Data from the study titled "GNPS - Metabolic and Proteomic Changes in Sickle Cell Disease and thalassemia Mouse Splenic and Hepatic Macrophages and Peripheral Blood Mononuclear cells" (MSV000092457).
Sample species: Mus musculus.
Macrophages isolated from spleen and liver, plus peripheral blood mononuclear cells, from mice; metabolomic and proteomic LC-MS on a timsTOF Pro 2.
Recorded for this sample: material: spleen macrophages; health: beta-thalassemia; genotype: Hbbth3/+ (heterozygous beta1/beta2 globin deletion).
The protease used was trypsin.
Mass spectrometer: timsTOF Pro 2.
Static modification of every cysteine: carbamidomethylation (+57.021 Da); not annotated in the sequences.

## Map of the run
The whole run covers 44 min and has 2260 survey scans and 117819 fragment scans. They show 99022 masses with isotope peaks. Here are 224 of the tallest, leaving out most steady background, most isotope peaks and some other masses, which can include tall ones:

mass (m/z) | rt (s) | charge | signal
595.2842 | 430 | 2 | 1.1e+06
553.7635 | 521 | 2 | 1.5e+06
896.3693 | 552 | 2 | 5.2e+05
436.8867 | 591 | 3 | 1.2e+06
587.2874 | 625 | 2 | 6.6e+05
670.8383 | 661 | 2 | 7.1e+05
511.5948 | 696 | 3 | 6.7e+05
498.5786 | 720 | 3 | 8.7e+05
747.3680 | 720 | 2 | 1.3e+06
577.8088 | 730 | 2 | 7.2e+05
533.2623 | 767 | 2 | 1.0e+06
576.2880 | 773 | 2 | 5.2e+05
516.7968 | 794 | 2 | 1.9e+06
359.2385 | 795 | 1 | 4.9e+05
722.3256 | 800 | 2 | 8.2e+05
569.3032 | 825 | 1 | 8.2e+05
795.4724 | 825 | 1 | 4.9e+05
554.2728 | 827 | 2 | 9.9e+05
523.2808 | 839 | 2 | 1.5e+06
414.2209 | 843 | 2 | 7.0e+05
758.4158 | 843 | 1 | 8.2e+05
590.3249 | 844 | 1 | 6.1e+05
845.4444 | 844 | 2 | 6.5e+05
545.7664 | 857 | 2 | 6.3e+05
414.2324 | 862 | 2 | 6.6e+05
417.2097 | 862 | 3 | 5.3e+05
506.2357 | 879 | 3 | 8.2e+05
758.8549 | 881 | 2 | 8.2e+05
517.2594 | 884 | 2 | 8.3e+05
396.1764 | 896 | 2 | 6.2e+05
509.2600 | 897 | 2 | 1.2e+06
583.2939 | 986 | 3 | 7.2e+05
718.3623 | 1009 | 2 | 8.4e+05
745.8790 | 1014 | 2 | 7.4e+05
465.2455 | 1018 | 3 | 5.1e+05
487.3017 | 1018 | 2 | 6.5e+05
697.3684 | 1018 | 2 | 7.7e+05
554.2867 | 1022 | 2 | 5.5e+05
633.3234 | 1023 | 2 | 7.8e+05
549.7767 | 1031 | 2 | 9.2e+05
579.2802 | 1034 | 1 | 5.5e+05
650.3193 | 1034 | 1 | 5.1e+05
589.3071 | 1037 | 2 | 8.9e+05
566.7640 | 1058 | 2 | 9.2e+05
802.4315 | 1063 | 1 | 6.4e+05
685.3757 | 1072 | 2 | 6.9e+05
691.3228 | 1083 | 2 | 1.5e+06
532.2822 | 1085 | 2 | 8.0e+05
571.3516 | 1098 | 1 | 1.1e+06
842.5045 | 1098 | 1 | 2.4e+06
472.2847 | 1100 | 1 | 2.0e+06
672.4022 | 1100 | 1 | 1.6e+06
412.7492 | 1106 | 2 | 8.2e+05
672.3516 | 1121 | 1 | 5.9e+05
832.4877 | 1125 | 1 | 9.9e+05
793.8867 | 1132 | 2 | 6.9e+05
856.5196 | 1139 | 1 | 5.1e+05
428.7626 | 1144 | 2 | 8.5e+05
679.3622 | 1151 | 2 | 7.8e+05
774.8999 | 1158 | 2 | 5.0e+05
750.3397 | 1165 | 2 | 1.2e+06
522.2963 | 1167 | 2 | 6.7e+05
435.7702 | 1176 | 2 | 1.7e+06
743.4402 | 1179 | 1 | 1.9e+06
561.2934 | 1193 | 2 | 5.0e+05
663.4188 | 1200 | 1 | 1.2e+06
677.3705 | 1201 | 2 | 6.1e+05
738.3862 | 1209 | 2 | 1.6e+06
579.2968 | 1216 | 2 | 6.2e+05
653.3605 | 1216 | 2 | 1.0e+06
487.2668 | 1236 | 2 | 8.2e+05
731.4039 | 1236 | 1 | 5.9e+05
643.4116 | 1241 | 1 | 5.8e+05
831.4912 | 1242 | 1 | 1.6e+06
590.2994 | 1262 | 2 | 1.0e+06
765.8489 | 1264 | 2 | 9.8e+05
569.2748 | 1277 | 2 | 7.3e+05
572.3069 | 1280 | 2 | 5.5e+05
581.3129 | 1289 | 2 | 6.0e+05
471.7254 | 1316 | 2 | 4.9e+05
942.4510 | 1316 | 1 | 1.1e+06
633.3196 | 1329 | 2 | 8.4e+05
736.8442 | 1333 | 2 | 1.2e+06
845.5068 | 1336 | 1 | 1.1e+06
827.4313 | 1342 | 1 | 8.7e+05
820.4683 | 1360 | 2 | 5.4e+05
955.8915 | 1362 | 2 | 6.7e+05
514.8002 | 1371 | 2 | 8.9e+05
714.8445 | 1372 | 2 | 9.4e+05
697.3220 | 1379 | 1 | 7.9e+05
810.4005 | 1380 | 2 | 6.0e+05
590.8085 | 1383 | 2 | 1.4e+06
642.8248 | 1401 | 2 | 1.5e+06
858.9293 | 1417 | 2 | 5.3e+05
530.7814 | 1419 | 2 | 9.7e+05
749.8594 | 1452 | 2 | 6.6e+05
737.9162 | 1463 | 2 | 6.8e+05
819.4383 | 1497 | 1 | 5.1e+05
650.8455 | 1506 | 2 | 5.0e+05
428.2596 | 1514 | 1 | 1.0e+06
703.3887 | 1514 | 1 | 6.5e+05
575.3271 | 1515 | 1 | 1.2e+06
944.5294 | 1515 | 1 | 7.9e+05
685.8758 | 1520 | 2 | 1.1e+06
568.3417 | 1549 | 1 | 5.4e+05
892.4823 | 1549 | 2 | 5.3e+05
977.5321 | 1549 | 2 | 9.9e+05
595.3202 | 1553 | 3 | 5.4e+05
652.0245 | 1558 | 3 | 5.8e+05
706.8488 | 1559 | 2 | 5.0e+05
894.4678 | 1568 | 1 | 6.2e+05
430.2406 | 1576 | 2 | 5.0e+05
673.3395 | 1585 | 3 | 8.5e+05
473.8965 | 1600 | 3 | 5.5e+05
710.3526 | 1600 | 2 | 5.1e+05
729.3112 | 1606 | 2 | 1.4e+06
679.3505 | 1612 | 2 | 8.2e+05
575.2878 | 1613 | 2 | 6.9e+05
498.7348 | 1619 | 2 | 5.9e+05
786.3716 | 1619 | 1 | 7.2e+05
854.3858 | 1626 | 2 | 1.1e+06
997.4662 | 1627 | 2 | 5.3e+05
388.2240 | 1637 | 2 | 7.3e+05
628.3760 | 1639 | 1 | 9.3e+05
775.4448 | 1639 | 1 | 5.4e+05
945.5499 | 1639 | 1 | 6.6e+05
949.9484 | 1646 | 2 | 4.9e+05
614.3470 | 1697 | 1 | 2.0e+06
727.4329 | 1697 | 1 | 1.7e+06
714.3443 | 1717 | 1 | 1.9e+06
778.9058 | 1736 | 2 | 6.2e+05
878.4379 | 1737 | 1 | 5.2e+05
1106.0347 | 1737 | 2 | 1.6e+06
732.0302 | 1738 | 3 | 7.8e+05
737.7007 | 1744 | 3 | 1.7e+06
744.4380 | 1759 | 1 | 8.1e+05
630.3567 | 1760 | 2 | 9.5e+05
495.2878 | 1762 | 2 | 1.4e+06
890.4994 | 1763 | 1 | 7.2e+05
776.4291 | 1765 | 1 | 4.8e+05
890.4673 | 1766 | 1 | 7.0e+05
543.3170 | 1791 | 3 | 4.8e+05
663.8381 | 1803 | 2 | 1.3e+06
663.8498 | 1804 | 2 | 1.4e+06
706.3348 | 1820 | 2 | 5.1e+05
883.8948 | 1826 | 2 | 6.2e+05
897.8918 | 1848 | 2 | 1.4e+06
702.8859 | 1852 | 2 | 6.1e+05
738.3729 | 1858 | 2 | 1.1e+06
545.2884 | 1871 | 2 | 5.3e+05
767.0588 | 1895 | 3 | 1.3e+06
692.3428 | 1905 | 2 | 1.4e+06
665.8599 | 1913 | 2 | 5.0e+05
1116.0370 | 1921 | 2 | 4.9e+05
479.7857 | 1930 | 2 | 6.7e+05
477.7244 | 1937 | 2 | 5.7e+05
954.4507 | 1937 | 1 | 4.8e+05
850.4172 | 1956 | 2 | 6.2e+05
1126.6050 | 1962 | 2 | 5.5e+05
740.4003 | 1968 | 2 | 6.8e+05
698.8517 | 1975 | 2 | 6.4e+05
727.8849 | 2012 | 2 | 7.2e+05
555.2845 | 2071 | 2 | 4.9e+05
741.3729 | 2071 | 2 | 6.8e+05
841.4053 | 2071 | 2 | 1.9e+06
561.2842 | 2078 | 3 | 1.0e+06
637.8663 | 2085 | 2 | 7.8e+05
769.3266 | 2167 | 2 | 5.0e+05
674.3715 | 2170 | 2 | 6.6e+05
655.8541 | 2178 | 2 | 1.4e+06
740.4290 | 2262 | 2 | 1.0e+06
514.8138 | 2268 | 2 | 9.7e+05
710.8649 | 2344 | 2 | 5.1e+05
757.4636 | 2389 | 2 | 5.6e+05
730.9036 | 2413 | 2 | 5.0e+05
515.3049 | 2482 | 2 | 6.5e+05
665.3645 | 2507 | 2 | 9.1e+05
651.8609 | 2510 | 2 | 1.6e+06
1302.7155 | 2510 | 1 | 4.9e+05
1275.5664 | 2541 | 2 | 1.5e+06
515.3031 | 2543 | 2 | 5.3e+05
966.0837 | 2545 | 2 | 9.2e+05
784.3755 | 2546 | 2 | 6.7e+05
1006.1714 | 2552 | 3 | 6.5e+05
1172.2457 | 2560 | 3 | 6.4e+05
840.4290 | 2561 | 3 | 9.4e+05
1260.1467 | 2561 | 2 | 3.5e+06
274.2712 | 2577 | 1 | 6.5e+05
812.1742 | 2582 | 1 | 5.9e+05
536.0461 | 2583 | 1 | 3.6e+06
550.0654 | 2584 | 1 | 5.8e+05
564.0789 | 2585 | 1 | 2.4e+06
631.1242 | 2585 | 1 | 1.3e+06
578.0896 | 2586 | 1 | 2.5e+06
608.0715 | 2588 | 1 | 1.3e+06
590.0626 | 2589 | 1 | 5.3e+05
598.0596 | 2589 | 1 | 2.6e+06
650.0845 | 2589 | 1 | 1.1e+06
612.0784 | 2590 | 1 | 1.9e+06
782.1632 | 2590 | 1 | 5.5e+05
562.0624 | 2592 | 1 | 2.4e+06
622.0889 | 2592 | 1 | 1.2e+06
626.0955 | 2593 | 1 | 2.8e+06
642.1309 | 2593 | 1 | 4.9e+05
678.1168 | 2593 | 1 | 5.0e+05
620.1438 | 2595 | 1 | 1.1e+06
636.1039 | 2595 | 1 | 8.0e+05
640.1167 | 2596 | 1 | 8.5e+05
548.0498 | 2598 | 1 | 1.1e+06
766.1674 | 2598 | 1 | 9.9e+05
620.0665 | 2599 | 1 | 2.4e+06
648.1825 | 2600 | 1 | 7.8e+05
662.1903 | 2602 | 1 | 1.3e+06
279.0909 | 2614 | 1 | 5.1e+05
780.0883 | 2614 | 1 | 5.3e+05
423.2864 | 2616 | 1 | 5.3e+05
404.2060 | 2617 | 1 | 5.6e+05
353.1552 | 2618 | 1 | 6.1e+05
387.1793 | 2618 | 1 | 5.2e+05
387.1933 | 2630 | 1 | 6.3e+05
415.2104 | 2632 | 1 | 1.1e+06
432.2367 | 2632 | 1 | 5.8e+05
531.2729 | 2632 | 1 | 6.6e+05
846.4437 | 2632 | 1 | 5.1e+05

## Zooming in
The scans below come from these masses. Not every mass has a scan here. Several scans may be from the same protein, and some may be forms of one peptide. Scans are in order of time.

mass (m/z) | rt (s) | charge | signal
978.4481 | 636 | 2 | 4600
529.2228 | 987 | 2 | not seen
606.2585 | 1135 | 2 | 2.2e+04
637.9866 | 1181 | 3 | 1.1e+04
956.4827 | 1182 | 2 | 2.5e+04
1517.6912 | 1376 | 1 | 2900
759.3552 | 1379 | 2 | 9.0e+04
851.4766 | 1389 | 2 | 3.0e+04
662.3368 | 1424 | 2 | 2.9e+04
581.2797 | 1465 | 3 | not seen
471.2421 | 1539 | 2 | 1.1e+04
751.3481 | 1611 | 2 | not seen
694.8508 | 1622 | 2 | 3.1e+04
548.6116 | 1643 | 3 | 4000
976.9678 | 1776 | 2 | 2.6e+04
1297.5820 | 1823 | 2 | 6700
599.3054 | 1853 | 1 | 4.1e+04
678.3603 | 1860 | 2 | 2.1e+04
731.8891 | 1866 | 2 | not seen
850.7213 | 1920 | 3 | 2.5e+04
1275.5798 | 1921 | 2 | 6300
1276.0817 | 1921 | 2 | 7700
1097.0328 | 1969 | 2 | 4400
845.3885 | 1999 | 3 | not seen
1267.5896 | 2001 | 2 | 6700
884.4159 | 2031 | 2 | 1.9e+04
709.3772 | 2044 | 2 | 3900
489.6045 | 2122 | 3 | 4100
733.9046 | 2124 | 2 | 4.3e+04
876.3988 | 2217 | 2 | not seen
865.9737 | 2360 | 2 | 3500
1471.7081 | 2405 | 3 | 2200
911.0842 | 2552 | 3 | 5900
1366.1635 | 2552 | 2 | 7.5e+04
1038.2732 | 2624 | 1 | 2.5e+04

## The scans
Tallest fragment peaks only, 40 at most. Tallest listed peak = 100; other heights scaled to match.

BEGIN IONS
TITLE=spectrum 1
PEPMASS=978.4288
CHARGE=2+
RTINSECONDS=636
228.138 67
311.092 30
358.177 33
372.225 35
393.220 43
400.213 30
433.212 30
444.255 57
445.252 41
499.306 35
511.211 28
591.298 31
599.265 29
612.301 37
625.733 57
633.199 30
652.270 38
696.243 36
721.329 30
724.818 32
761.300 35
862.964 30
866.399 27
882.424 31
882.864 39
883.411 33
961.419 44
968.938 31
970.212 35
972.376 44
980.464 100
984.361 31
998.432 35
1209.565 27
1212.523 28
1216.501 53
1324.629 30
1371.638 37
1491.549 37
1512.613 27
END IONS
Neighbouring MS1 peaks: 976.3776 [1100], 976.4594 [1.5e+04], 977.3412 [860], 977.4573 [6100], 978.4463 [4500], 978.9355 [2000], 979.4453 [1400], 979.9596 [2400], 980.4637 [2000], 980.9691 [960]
Top hit: AAKEPDQPPCCEEPTAR
ID confidence: fairly confident, 90%
Fragment annotation:
  372.225 a4+
  400.213 b4+
  444.255 y4+
  612.301 b6+
  882.864 b16-NH3++
  1216.501 y10+
  1512.613 b13+

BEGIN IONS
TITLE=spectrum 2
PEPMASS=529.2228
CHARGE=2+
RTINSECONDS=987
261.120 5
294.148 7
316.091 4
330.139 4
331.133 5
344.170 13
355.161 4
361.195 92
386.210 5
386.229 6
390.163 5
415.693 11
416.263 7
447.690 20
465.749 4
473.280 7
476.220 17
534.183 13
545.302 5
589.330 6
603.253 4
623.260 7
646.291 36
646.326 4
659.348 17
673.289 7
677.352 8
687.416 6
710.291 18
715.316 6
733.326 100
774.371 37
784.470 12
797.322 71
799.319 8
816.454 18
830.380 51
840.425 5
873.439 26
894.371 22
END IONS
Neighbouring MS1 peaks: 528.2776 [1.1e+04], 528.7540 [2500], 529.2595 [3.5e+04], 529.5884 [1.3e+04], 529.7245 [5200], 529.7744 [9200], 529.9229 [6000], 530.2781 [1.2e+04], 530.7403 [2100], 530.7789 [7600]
Top hit: YPSSM(+15.99)DWR
ID confidence: confident, 99%
Fragment annotation:
  261.120 b2+
  330.139 b3-H2O+
  344.170 y2-NH3+
  361.195 y2+
  390.163 y6-H2O++
  415.693 y7-CH4SO++
  447.690 y7++
  476.220 y3+
  534.183 int. PSSM(+15.99)D
  623.260 y4+
  646.291 y5-CH4SO+
  710.291 y5+
  733.326 y6-CH4SO+
  797.322 y6+
  894.371 y7+

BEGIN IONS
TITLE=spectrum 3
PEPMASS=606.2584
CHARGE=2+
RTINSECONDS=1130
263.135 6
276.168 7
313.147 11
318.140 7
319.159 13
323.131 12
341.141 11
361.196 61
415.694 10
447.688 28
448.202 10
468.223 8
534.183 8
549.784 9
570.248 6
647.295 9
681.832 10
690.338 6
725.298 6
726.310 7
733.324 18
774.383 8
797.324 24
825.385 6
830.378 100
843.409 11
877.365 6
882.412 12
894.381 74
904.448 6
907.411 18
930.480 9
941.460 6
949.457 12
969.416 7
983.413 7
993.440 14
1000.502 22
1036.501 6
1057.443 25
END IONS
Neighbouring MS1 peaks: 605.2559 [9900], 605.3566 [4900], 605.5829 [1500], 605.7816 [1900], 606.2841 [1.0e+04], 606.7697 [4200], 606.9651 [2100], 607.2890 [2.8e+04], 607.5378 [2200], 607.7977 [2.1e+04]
Against scan 2, the neutral mass is about 154.07 Da heavier. The peaks in common include scan 2's y2+, y6+, y7+ and y7++.
Top hit: GPYPSSM(+15.99)DWR
ID confidence: leaning, 70%
Fragment annotation:
  318.140 b3+
  361.196 y2+
  415.694 y7-CH4SO++
  447.688 y7++
  534.183 int. PSSM(+15.99)D
  733.324 y6-CH4SO+
  797.324 y6+
  830.378 y7-CH4SO+
  877.365 y7-NH3+
  894.381 y7+
  993.440 y8-CH4SO+
  1057.443 y8+

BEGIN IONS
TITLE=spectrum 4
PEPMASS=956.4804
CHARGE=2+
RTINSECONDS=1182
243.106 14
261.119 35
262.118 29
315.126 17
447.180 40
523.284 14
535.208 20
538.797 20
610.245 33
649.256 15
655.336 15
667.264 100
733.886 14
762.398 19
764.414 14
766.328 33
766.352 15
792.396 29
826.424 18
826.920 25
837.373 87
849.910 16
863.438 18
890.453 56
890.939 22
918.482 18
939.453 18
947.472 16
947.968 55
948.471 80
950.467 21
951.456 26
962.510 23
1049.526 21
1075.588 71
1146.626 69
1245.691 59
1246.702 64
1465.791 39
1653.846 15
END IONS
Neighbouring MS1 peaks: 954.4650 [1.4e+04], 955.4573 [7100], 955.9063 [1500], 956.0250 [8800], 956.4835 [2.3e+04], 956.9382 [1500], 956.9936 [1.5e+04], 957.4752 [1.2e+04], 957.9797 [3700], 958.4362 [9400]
Top hit: TPDKVNHAVLAVGYGEQN
ID confidence: confident, 99%
Fragment annotation:
  243.106 y2-H2O+
  261.119 y2+
  447.180 y4+
  523.284 b5-H2O+
  610.245 y5+
  649.256 y6-H2O+
  655.336 b6+
  667.264 y6+
  766.328 y7+
  792.396 b7+
  826.424 b16++
  826.920 b16++ isotope
  837.373 y8+
  863.438 b8+
  890.453 b17++
  947.472 p-H2O++
  947.968 p-NH3++
  948.471 p-NH3++ isotope
  950.467 y9+
  962.510 b9+
  1049.526 y10+
  1075.588 b10+
  1146.626 b11+
  1245.691 b12+
  1246.702 b12+ isotope
  1465.791 b14+

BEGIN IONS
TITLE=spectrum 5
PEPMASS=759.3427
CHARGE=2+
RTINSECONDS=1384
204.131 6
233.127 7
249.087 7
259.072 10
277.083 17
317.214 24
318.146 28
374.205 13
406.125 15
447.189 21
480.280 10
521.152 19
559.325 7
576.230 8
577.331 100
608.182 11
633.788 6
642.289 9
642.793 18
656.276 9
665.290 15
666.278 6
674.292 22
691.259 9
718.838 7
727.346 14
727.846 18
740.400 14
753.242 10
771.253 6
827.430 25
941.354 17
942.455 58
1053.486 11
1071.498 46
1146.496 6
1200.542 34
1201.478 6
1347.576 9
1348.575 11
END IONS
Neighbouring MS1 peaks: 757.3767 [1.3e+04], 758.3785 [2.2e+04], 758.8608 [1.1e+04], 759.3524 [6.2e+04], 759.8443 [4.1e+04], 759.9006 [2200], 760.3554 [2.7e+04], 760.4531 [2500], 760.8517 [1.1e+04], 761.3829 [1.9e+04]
Top hit: GIM(+15.99)EEDSYPYIGK
ID confidence: confident, 99%
Fragment annotation:
  204.131 y2+
  277.083 int. M(+15.99)E
  317.214 y3+
  318.146 b3+
  374.205 int. PYI
  406.125 int. M(+15.99)EE
  447.189 b4+
  480.280 y4+
  521.152 int. M(+15.99)EED
  576.230 b5+
  577.331 y5+
  642.289 y11-CH4SO++
  665.290 y11-H2O++
  674.292 y11++
  691.259 b6+
  727.346 p-CH4SO++
  727.846 p-CH4SO++ isotope
  740.400 y6+
  827.430 y7+
  941.354 b8+
  942.455 y8+
  1053.486 y9-H2O+
  1071.498 y9+
  1200.542 y10+
  1201.478 b10+
  1347.576 y11+
  1348.575 y11+ isotope

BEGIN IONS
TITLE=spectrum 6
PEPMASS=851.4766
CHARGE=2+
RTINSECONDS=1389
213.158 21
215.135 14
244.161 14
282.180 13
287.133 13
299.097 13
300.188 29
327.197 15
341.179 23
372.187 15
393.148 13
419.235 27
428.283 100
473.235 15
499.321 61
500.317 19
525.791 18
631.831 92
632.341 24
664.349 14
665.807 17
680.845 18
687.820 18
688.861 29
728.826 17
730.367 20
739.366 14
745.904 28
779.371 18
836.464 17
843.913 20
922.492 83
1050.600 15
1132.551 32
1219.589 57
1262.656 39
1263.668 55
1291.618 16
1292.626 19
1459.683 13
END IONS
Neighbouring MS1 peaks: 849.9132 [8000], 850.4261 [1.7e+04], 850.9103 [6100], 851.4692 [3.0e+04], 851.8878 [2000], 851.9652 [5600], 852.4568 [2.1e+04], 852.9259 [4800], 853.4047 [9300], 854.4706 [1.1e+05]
Top hit: IVLNPDKPVVEWHR
ID confidence: fairly confident, 90%
Fragment annotation:
  213.158 b2+
  341.179 int. PDK
  525.791 y8++
  631.831 y10++
  688.861 y11++
  922.492 y7+
  1050.600 y8+
  1262.656 y10+
  1263.668 y10+ isotope

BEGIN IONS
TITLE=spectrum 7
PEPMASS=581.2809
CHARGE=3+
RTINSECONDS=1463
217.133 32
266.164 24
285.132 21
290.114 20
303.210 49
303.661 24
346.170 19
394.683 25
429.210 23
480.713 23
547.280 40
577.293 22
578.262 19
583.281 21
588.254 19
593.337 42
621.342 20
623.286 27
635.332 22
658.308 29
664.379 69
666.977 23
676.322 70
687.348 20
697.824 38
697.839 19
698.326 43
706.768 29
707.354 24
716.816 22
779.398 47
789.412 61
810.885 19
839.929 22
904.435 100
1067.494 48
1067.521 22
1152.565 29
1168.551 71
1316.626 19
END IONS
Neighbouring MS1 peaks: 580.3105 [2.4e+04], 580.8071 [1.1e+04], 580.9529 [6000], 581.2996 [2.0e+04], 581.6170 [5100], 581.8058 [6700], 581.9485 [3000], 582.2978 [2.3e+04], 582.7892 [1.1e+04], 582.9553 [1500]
Top hit: VTEPFTYDLEEDKR
ID confidence: confident, 99%
Fragment annotation:
  303.210 y2+
  547.280 y4+
  658.308 y10++
  676.322 y5+
  697.824 y11-H2O++
  698.326 y11-NH3++
  789.412 y6+
  904.435 y7+
  1067.494 y8+
  1168.551 y9+

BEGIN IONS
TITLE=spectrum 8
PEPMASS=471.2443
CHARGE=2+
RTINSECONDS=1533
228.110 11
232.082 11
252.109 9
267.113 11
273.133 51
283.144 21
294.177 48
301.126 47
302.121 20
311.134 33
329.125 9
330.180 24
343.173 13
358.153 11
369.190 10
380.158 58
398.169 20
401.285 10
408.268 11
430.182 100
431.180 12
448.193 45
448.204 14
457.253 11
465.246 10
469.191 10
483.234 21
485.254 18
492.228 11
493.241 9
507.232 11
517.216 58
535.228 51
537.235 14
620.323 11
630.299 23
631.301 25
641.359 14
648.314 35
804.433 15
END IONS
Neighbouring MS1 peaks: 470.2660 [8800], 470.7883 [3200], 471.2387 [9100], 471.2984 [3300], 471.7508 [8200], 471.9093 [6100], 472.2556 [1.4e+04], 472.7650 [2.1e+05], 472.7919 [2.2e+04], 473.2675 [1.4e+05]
Top hit: HYFSLFK
ID confidence: confident, 99%
Fragment annotation:
  273.133 a2+
  294.177 y2+
  301.126 b2+
  311.134 int. YF
  380.158 int. YFS-H2O
  398.169 int. YFS
  430.182 b3-H2O+
  448.193 b3+
  507.232 a4+
  517.216 b4-H2O+
  535.228 b4+
  630.299 b5-H2O+
  641.359 y5+
  648.314 b5+
  804.433 y6+

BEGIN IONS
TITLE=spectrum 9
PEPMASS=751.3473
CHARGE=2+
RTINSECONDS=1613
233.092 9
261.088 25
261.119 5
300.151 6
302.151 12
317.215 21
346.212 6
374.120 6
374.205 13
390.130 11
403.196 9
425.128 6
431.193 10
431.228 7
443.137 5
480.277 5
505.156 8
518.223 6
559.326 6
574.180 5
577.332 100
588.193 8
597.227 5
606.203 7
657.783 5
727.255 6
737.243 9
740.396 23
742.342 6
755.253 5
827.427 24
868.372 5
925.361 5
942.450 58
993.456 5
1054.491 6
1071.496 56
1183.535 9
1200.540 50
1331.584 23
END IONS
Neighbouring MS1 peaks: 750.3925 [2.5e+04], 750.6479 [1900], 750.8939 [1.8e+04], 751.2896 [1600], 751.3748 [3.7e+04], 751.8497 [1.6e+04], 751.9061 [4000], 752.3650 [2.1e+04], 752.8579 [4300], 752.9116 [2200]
Compared with scan 5, the neutral mass is about 15.99 Da lighter. The peaks in common include that scan's y3+, y4+, y5+, y6+, y7+, y8+, y9+ and y10+. Moved by the same mass: that scan's b3+ to 302.151, b4+ to 431.193, b8+ to 925.361, y11+ to 1331.584.
Top hit: GIMEEDSYPYIGK
ID confidence: confident, 99%
Fragment annotation:
  233.092 int. ME-CO
  261.088 int. ME
  302.151 b3+
  317.215 y3+
  374.120 int. EED
  374.205 int. PYI
  390.130 int. MEE
  403.196 a4+
  431.193 b4+
  431.228 int. PYIG
  480.277 y4+
  505.156 int. MEED
  577.332 y5+
  657.783 y11-NH3++
  740.396 y6+
  742.342 p-H2O++
  827.427 y7+
  925.361 b8+
  942.450 y8+
  1071.496 y9+
  1200.540 y10+
  1331.584 y11+

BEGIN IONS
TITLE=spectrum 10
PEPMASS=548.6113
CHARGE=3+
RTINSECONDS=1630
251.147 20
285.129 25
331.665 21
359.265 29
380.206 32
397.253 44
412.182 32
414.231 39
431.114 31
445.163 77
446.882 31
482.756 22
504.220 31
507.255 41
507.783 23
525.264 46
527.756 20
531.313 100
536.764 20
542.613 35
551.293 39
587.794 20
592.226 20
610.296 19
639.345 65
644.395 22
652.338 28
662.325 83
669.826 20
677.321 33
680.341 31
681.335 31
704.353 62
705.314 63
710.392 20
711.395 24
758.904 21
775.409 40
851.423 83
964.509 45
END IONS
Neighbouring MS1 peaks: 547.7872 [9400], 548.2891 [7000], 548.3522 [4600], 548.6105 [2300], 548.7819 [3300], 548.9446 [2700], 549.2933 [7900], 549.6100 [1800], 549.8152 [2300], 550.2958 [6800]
Top hit: EGDKLHLFCFHLK
ID confidence: fairly confident, 90%
Fragment annotation:
  331.665 b6-H2O++
  397.253 y3+
  412.182 b4-H2O+
  445.163 int. CFH
  482.756 y7++
  525.264 b5-H2O+
  542.613 p-H2O+++
  551.293 y8++
  652.338 a6+
  662.325 b6-H2O+
  680.341 b6+
  704.353 y5+
  775.409 b7-H2O+
  851.423 y6+
  964.509 y7+

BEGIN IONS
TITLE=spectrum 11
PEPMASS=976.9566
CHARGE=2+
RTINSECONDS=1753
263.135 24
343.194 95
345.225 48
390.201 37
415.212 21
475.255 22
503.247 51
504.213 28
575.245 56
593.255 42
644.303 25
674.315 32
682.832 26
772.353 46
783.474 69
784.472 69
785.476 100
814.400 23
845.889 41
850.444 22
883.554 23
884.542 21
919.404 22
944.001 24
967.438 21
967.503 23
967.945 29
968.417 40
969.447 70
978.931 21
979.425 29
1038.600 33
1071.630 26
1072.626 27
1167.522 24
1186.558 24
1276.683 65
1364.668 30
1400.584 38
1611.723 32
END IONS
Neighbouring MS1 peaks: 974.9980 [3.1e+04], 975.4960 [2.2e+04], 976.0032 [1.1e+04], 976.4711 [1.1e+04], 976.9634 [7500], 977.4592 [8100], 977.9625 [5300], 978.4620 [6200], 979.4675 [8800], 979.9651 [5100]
Top hit: GKNM(+15.99)CGLAACASYPIPQV
ID confidence: tentative, 60%
Fragment annotation:
  343.194 y3+
  845.889 b16-NH3++
  919.404 b9+
  967.945 p-H2O++
  1400.584 b13+

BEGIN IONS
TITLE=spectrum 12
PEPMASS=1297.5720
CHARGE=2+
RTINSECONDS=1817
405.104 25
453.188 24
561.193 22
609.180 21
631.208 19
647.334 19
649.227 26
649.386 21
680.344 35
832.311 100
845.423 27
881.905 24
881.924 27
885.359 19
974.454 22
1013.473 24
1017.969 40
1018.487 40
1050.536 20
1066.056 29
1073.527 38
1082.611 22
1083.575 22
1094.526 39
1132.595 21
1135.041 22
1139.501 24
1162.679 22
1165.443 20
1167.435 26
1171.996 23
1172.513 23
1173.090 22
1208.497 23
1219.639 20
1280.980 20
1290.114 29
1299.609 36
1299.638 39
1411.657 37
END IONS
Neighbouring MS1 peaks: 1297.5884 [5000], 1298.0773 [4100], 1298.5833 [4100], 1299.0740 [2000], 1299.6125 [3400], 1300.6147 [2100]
Top hit: VGCDESPSPSEQQVAQDTEEVFR
ID confidence: tentative, 60%
Fragment annotation:
  561.193 b5+
  832.311 b8+
  881.924 y15++
  1094.526 y9+
  1139.501 y20++

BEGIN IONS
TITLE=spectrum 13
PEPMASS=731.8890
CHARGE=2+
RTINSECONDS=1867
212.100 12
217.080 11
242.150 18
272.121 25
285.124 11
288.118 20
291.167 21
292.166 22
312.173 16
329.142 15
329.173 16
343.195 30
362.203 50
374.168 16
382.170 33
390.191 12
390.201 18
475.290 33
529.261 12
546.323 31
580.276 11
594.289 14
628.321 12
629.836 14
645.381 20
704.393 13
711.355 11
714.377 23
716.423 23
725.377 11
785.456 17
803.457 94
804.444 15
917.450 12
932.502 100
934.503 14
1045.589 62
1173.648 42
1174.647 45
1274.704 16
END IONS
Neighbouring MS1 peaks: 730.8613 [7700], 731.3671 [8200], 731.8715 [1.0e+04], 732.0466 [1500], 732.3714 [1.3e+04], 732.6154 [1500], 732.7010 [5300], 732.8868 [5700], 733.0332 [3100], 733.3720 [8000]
Top hit: STTGALESAVAIASGK
ID confidence: confident, 99%
Fragment annotation:
  217.080 int. ES
  242.150 int. GAL
  272.121 b3-H2O+
  288.118 int. ESA
  291.167 y3+
  329.142 b4-H2O+
  343.195 int. TGAL
  362.203 y4+
  475.290 y5+
  546.323 y6+
  645.381 y7+
  716.423 y8+
  785.456 y9-H2O+
  803.457 y9+
  917.450 b10+
  932.502 y10+
  1045.589 y11+
  1173.648 y13+
  1174.647 y13+ isotope
  1274.704 y14+

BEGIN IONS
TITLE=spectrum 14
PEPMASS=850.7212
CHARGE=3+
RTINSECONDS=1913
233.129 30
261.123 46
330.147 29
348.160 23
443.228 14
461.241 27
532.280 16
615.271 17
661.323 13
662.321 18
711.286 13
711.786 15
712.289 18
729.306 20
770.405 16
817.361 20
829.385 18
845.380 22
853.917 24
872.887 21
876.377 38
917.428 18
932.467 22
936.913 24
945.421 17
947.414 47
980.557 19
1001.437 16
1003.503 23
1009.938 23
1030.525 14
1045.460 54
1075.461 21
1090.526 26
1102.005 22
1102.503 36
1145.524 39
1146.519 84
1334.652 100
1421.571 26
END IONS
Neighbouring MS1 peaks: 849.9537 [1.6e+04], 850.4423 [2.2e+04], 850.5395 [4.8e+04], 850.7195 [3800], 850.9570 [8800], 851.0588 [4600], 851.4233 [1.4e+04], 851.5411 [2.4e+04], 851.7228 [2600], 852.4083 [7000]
Top hit: M(+15.99)LSLAEQQLVDCAQAFNNHGCK
ID confidence: confident, 99%
Fragment annotation:
  233.129 a2+
  261.123 b2+
  330.147 b3-H2O+
  348.160 b3+
  443.228 b4-H2O+
  461.241 b4+
  532.280 b5+
  615.271 y5+
  661.323 b6+
  711.286 y12++
  711.786 y12++ isotope
  712.289 y6-NH3+
  729.306 y6+
  817.361 y14++
  829.385 p-CH4SO+++
  872.887 y15-NH3++
  876.377 y7+
  917.428 b8+
  936.913 y16-NH3++
  945.421 y16++
  947.414 y8+
  1001.437 y17-NH3++
  1009.938 y17++
  1030.525 b9+
  1045.460 y18++
  1075.461 y9+
  1102.005 y19++
  1102.503 y19++ isotope
  1145.524 y20++
  1146.519 y10+
  1421.571 y12+

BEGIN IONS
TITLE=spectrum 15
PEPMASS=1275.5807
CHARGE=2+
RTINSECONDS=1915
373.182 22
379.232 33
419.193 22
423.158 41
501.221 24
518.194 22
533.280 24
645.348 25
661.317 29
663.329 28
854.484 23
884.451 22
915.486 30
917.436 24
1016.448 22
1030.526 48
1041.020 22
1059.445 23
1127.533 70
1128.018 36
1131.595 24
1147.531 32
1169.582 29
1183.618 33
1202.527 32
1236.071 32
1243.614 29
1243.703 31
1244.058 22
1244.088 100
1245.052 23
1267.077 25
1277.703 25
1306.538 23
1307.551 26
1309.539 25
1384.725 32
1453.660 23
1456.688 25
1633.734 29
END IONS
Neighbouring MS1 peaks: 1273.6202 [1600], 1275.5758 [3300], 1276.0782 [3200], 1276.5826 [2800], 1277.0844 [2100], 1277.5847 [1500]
Same neutral mass as scan 14, at another charge and at about the same time. The peaks in common include scan 14's b6+, b8+ and b9+.
Top hit: M(+15.99)LSLAEQQLVDCAQAFNNHGCK
ID confidence: fairly confident, 90%
Fragment annotation:
  501.221 y4+
  661.317 b6+
  917.436 b8+
  1030.526 b9+
  1202.527 b21++
  1267.077 p-NH3++
  1306.538 y11+
  1307.551 y11+ isotope
  1633.734 y14+

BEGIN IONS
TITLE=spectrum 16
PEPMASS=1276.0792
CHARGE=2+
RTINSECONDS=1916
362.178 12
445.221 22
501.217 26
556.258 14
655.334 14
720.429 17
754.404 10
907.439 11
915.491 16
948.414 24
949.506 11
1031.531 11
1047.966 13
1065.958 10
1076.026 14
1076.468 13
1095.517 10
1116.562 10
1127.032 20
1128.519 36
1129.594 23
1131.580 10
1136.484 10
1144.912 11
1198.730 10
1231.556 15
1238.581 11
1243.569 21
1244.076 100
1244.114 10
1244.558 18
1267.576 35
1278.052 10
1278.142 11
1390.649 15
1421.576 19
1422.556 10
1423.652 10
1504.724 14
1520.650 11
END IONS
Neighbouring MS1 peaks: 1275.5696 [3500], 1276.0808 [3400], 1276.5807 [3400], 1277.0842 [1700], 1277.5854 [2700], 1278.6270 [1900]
Top hit: M(+15.99)LSLAEQQLVDCAQAFNNHGCK via the M+1 peak
ID confidence: doubtful, 25%
Also possible: M(+15.99)LSLAEQQLVDCAQAFNN(+0.98)HGCK - doubtful, 10%
Fragment annotation, assuming the first:
  501.217 y4+
  1129.594 b10+
  1421.576 y12+
  1520.650 y13+

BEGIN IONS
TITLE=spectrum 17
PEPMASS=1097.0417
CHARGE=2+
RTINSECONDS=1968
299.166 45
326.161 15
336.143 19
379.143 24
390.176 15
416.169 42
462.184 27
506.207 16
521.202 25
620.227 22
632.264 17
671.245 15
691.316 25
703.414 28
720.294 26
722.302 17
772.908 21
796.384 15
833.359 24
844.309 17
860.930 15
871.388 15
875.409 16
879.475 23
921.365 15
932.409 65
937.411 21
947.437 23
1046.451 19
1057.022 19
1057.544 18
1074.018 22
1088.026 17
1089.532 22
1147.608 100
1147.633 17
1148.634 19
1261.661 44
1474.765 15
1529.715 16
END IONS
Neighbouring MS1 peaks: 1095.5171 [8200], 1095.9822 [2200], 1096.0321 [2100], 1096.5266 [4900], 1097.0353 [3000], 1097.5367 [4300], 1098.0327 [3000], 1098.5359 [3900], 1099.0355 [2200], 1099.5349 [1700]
Top hit: ASCVSDVNVNPTM(+15.99)VISNTLR
ID confidence: fairly confident, 90%
Fragment annotation:
  620.227 b6+
  703.414 y6+
  833.359 b8+
  932.409 b9+
  1046.451 b10+
  1088.026 p-H2O++
  1147.608 y10+
  1261.661 y11+
  1474.765 y13+

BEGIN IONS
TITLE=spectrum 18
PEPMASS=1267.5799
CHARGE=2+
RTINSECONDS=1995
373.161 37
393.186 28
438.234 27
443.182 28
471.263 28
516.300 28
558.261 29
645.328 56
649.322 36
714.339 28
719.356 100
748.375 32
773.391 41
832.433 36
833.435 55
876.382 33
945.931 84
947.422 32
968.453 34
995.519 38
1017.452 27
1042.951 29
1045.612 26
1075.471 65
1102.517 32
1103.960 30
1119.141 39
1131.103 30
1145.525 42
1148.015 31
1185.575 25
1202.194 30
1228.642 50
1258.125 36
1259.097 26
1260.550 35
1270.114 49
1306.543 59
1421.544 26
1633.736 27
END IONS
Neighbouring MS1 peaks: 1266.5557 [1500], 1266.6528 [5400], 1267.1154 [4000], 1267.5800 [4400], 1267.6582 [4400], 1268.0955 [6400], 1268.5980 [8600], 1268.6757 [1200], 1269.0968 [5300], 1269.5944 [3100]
Compared with scan 14, the neutral mass is about 16.00 Da lighter. Shared peaks include scan 14's y7+, y8+, y9+ and y20++. Moved by the same mass: scan 14's b6+ to 645.328.
Top hit: MLSLAEQQLVDCAQAFNNHGCK
ID confidence: fairly confident, 90%
Fragment annotation:
  645.328 b6+
  773.391 b7+
  876.382 y7+
  947.422 y8+
  1075.471 y9+
  1145.525 y20++
  1228.642 b11+
  1306.543 y11+
  1633.736 y14+

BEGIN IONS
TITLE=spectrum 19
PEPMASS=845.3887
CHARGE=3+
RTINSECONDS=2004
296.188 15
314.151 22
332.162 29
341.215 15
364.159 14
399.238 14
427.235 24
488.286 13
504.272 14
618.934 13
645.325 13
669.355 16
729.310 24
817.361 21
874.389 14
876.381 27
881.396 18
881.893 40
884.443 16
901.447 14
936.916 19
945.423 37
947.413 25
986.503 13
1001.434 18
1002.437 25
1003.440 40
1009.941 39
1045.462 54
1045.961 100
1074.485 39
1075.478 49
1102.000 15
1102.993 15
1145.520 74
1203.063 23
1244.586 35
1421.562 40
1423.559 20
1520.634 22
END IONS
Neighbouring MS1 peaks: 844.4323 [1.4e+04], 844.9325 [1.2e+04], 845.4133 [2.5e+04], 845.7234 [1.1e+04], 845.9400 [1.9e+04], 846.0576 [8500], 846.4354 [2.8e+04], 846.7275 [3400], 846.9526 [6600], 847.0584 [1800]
Same neutral mass as scan 18, in a different charge state and at about the same time. Shared peaks include scan 18's b6+, y7+, y8+, y9+ and y20++.
Top hit: MLSLAEQQLVDCAQAFNNHGCK
ID confidence: confident, 99%
Fragment annotation:
  314.151 b3-H2O+
  332.162 b3+
  341.215 int. QLV
  364.159 y3+
  427.235 b4-H2O+
  645.325 b6+
  729.310 y6+
  817.361 y14++
  876.381 y7+
  881.396 y15++
  901.447 b8+
  936.916 y16-NH3++
  945.423 y16++
  947.413 y8+
  1001.434 y17-NH3++
  1009.941 y17++
  1045.462 y18++
  1045.961 y18++ isotope
  1075.478 y9+
  1102.000 y19++
  1145.520 y20++
  1421.562 y12+
  1520.634 y13+

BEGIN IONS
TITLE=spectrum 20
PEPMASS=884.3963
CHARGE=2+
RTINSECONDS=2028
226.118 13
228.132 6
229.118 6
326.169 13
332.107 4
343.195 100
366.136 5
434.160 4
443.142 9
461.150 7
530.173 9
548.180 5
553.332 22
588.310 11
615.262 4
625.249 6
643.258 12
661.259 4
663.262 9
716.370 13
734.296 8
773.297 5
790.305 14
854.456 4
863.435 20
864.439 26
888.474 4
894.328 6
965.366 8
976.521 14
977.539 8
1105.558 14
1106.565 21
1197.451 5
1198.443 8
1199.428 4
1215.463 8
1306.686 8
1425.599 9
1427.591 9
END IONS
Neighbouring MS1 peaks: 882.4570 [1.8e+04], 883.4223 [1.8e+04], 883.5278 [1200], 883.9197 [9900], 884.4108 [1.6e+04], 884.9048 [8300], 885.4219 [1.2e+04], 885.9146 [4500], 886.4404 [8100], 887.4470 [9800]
Top hit: NM(+15.99)CGLAACASYPIPQV
ID confidence: fairly confident, 90%
Fragment annotation:
  226.118 int. PQ
  228.132 y2-H2O+
  229.118 y2-NH3+
  326.169 y3-NH3+
  343.195 y3+
  553.332 y5+
  663.262 b6+
  734.296 b7+
  894.328 b8+
  965.366 b9+
  1197.451 b11-H2O+
  1198.443 b11-NH3+
  1215.463 b11+
  1425.599 b13+
Likely co-fragmented peptide: DDTESLEIFQNEVAR, charge 2, m/z 883.42; its peaks: b3+ 332.107, b4+ 461.150, y5+ 588.310, y6+ 716.370, y7+ 863.435, y8+ 976.521, y9+ 1105.558

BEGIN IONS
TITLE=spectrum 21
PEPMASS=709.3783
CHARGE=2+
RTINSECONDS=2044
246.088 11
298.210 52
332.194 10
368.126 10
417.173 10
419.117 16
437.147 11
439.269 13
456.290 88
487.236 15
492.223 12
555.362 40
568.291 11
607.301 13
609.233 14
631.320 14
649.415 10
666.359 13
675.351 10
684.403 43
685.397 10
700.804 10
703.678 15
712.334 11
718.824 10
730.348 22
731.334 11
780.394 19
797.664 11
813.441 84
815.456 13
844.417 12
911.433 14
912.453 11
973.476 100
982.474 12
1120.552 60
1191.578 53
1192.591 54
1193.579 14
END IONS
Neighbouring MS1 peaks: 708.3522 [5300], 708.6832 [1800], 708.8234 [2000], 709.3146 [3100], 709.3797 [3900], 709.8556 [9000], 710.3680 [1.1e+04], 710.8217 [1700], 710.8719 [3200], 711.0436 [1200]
Top hit: LIAFCEEVPALR
ID confidence: confident, 99%
Fragment annotation:
  298.210 b3+
  332.194 int. IAF
  437.147 int. FCE
  439.269 y4-NH3+
  456.290 y4+
  487.236 y8++
  492.223 int. IAFC
  555.362 y5+
  684.403 y6+
  813.441 y7+
  973.476 y8+
  1120.552 y9+
  1191.578 y10+
  1192.591 y10+ isotope

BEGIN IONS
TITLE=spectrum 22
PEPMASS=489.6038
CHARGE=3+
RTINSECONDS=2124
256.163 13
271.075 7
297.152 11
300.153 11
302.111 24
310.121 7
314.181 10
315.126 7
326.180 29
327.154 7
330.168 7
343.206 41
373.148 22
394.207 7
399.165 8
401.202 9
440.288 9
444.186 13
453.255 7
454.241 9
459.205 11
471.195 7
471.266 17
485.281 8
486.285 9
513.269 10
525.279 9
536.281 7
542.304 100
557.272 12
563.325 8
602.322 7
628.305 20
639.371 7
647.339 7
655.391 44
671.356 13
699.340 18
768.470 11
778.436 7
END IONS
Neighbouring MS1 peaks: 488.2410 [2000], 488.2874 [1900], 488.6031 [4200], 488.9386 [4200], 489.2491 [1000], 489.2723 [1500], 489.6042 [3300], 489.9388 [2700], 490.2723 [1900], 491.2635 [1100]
Top hit: LAAAWDALIAQPAR
ID confidence: confident, 99%
Fragment annotation:
  256.163 b3+
  297.152 int. AQP
  300.153 int. DAL
  302.111 int. WD
  326.180 y3-NH3+
  343.206 y3+
  373.148 int. AWD
  444.186 int. AAWD
  453.255 y4-H2O+
  454.241 y4-NH3+
  471.266 y4+
  525.279 y5-NH3+
  542.304 y5+
  628.305 b6+
  655.391 y6+
  699.340 b7+
  768.470 y7+

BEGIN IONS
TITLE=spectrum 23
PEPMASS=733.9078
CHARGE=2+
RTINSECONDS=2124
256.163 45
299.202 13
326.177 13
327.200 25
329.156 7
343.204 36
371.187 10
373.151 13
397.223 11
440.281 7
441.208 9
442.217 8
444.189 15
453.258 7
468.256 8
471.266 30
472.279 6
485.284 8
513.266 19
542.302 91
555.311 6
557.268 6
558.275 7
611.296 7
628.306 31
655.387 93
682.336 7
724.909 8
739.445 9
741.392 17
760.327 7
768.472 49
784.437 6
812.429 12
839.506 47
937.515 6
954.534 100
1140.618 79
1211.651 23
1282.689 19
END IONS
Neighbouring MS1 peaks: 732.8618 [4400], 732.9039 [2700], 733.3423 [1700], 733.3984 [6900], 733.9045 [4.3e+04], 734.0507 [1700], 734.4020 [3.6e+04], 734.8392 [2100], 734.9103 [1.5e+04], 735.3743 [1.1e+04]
The same neutral mass as scan 22, in a different charge state and at about the same time. Recurring here: that scan's b3+, b6+, y3+, y4+, y5+, y6+ and y7+.
Top hit: LAAAWDALIAQPAR
ID confidence: confident, 99%
Fragment annotation:
  256.163 b3+
  326.177 y3-NH3+
  327.200 b4+
  343.204 y3+
  373.151 int. AWD
  444.189 int. AAWD
  453.258 y4-H2O+
  471.266 y4+
  542.302 y5+
  628.306 b6+
  655.387 y6+
  724.909 p-H2O++
  768.472 y7+
  784.437 a8+
  812.429 b8+
  839.506 y8+
  937.515 y9-NH3+
  954.534 y9+
  1140.618 y10+
  1211.651 y11+
  1282.689 y12+

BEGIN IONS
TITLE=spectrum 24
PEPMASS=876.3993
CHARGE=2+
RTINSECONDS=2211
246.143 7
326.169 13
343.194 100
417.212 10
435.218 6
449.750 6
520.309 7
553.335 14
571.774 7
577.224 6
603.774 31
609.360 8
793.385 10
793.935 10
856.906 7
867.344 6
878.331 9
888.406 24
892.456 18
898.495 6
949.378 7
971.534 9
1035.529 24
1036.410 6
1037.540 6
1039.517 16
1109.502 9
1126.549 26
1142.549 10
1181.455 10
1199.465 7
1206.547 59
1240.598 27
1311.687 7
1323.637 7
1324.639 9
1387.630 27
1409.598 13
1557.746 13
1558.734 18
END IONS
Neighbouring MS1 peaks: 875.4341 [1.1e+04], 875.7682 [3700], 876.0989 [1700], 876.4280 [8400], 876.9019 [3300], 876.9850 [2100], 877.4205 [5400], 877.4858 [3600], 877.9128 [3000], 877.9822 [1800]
Against scan 20, this peptide measures about 15.99 Da lighter. Recurring here: scan 20's y3+ and y5+. Shifted by that mass: scan 20's b8+ to 878.331, b9+ to 949.378, b11+ to 1199.465, b13+ to 1409.598.
Top hit: NMCGLAACASYPIPQV
ID confidence: fairly confident, 90%
Fragment annotation:
  246.143 y2+
  326.169 y3-NH3+
  343.194 y3+
  553.335 y5+
  878.331 b8+
  949.378 b9+
  1036.410 b10+
  1181.455 b11-H2O+
  1199.465 b11+
  1409.598 b13+

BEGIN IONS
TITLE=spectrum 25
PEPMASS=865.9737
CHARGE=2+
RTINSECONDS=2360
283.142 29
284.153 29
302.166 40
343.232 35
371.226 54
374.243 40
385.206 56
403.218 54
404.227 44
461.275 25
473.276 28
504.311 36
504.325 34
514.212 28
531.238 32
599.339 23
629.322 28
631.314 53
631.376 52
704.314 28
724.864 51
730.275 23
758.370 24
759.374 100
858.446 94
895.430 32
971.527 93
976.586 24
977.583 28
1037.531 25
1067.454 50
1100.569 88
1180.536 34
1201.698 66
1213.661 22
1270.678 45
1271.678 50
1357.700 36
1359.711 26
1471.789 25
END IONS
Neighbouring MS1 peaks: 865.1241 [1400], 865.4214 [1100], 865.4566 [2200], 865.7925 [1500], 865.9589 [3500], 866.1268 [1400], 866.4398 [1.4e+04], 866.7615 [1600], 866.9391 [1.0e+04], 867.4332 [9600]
Top hit: LFLSGLELVQQGAEAR
ID confidence: confident, 99%
Fragment annotation:
  371.226 int. LSGL
  374.243 b3+
  461.275 b4+
  631.314 y6+
  631.376 b6+
  759.374 y7+
  858.446 y8+
  971.527 y9+
  1100.569 y10+
  1213.661 y11+
  1270.678 y12+
  1271.678 y12+ isotope
  1357.700 y13+

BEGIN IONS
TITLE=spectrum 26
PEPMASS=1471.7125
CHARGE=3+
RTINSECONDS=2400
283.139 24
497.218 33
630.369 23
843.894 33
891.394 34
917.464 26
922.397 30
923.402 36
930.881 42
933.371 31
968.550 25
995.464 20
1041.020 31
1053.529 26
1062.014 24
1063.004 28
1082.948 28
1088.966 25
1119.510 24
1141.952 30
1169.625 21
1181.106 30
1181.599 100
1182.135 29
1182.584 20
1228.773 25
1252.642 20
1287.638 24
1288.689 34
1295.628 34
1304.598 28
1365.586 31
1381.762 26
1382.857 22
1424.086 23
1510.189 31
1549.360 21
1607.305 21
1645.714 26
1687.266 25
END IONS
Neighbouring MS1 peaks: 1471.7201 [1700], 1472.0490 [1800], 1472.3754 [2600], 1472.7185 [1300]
Top hit: unidentified

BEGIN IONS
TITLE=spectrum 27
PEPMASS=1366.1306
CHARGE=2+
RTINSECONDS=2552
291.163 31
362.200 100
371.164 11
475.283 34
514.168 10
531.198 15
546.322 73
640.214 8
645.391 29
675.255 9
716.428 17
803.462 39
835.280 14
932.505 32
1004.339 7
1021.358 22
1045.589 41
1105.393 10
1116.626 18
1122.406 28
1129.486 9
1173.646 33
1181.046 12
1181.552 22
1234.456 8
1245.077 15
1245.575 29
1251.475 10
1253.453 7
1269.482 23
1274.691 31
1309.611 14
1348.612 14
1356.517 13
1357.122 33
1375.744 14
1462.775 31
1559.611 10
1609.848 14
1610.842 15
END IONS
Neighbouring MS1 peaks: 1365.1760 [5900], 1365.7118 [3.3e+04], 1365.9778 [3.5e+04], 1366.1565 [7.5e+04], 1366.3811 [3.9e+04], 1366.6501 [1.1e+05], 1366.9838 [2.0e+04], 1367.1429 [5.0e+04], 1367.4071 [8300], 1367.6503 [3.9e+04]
Relative to scan 13, this peptide measures about 1268.48 Da heavier. Shared peaks include that scan's y6+, y7+, y8+, y9+, y10+, y11+, y13+ and y14+.
Top hit: NQGACGSCWTFSTTGALESAVAIASGK
ID confidence: confident, 99%
Fragment annotation:
  291.163 y3+
  362.200 y4+
  371.164 b4+
  475.283 y5+
  514.168 b5-NH3+
  531.198 b5+
  546.322 y6+
  645.391 y7+
  675.255 b7+
  716.428 y8+
  803.462 y9+
  835.280 b8+
  932.505 y10+
  1004.339 b9-NH3+
  1021.358 b9+
  1045.589 y11+
  1105.393 b10-NH3+
  1116.626 y12+
  1122.406 b10+
  1173.646 y13+
  1181.046 y23++
  1181.552 y23++ isotope
  1245.077 y25++
  1245.575 y25++ isotope
  1251.475 b11-H2O+
  1269.482 b11+
  1274.691 y14+
  1356.517 b12+
  1357.122 p-H2O++
  1375.744 y15+
  1462.775 y16+
  1609.848 y17+
  1610.842 y17+ isotope

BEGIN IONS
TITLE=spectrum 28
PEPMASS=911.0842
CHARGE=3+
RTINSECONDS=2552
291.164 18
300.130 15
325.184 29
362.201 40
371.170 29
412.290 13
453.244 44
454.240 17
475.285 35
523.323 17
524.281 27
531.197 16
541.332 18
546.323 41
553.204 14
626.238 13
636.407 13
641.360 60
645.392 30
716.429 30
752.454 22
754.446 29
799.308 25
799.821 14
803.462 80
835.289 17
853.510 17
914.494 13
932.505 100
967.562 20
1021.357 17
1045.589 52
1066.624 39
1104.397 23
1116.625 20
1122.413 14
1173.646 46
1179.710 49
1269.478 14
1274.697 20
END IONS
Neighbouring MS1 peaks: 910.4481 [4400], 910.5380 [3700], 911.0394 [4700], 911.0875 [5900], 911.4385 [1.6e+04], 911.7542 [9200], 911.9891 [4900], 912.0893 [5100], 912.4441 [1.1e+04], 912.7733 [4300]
The same neutral mass as scan 27, at another charge and at about the same time. Shared peaks include that scan's y7+, y8+, y9+, y10+, y11+, y12+, y13+ and y14+.
Top hit: NQGACGSCWTFSTTGALESAVAIASGK
ID confidence: confident, 99%
Fragment annotation:
  291.164 y3+
  300.130 b3+
  362.201 y4+
  371.170 b4+
  475.285 y5+
  531.197 b5+
  546.323 y6+
  645.392 y7+
  716.429 y8+
  803.462 y9+
  835.289 b8+
  914.494 y10-H2O+
  932.505 y10+
  1021.357 b9+
  1045.589 y11+
  1104.397 b10-H2O+
  1116.625 y12+
  1122.413 b10+
  1173.646 y13+
  1269.478 b11+
  1274.697 y14+

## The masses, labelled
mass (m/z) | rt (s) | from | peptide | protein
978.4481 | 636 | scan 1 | AAKEPDQPPCCEEPTAR | Ifi204 (or a close relative)
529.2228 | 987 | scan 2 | YPSSM(+15.99)DWR | Ctsh
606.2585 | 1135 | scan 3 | GPYPSSM(+15.99)DWR (uncertain) | Ctsh, if the peptide is right
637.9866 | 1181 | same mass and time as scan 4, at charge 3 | TPDKVNHAVLAVGYGEQN | Ctsh
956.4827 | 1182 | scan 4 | TPDKVNHAVLAVGYGEQN | Ctsh
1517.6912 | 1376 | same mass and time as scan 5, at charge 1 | GIM(+15.99)EEDSYPYIGK | Ctsh
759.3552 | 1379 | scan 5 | GIM(+15.99)EEDSYPYIGK | Ctsh
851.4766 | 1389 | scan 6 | IVLNPDKPVVEWHR | Adpgk
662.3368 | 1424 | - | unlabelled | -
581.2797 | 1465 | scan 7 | VTEPFTYDLEEDKR | a variant or close relative of Ifi204
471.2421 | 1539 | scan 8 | HYFSLFK | Ifi204 (or a close relative)
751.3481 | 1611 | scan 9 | GIMEEDSYPYIGK | Ctsh
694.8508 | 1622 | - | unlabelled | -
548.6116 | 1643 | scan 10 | EGDKLHLFCFHLK | Ifi204 (or a close relative)
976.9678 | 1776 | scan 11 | GKNM(+15.99)CGLAACASYPIPQV (uncertain) | Ctsh, if the peptide is right
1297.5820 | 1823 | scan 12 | VGCDESPSPSEQQVAQDTEEVFR (uncertain) | Bak1, if the peptide is right
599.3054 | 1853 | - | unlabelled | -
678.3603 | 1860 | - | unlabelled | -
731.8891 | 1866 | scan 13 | STTGALESAVAIASGK | Ctsh
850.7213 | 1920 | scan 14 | M(+15.99)LSLAEQQLVDCAQAFNNHGCK | Ctsh
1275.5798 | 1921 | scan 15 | M(+15.99)LSLAEQQLVDCAQAFNNHGCK | Ctsh
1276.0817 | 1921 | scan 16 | M(+15.99)LSLAEQQLVDCAQAFNNHGCK via the M+1 peak (only a guess) | Ctsh, if the peptide is right
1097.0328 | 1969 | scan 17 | ASCVSDVNVNPTM(+15.99)VISNTLR | Ifi204
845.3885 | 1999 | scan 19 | MLSLAEQQLVDCAQAFNNHGCK | Ctsh
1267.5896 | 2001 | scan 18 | MLSLAEQQLVDCAQAFNNHGCK | Ctsh
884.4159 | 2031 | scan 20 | NM(+15.99)CGLAACASYPIPQV | Ctsh
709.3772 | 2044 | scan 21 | LIAFCEEVPALR | Ifi204
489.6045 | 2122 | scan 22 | LAAAWDALIAQPAR | Adpgk
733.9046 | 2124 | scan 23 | LAAAWDALIAQPAR | Adpgk
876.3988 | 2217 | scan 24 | NMCGLAACASYPIPQV | Ctsh
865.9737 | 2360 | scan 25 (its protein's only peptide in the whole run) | LFLSGLELVQQGAEAR | Tp53rkb (rests on one peptide)
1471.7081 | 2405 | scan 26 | unlabelled | -
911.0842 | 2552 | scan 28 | NQGACGSCWTFSTTGALESAVAIASGK | Ctsh
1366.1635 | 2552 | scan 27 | NQGACGSCWTFSTTGALESAVAIASGK | Ctsh
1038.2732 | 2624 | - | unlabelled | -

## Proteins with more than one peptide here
- Scans 1, 7, 8, 10, 17 and 21: 6 peptides of Interferon-activable protein 204 (Ifi204, P0DOV2) or of its close relatives.
- Scans 2, 4, 5, 9, 13, 14, 15, 18, 19, 20, 24, 27 and 28: 7 peptides of Pro-cathepsin H (Ctsh, P49935). These scans cover residues 114-121, 132-180, 196-208, 273-290 and 318-333 of its 333 residues. Scans 3, 11 and 16 may belong here too.
- Scans 6, 22 and 23: 2 peptides of ADP-dependent glucokinase (Adpgk, Q8VDL4). These scans cover residues 57-70 and 444-457 of its 496 residues.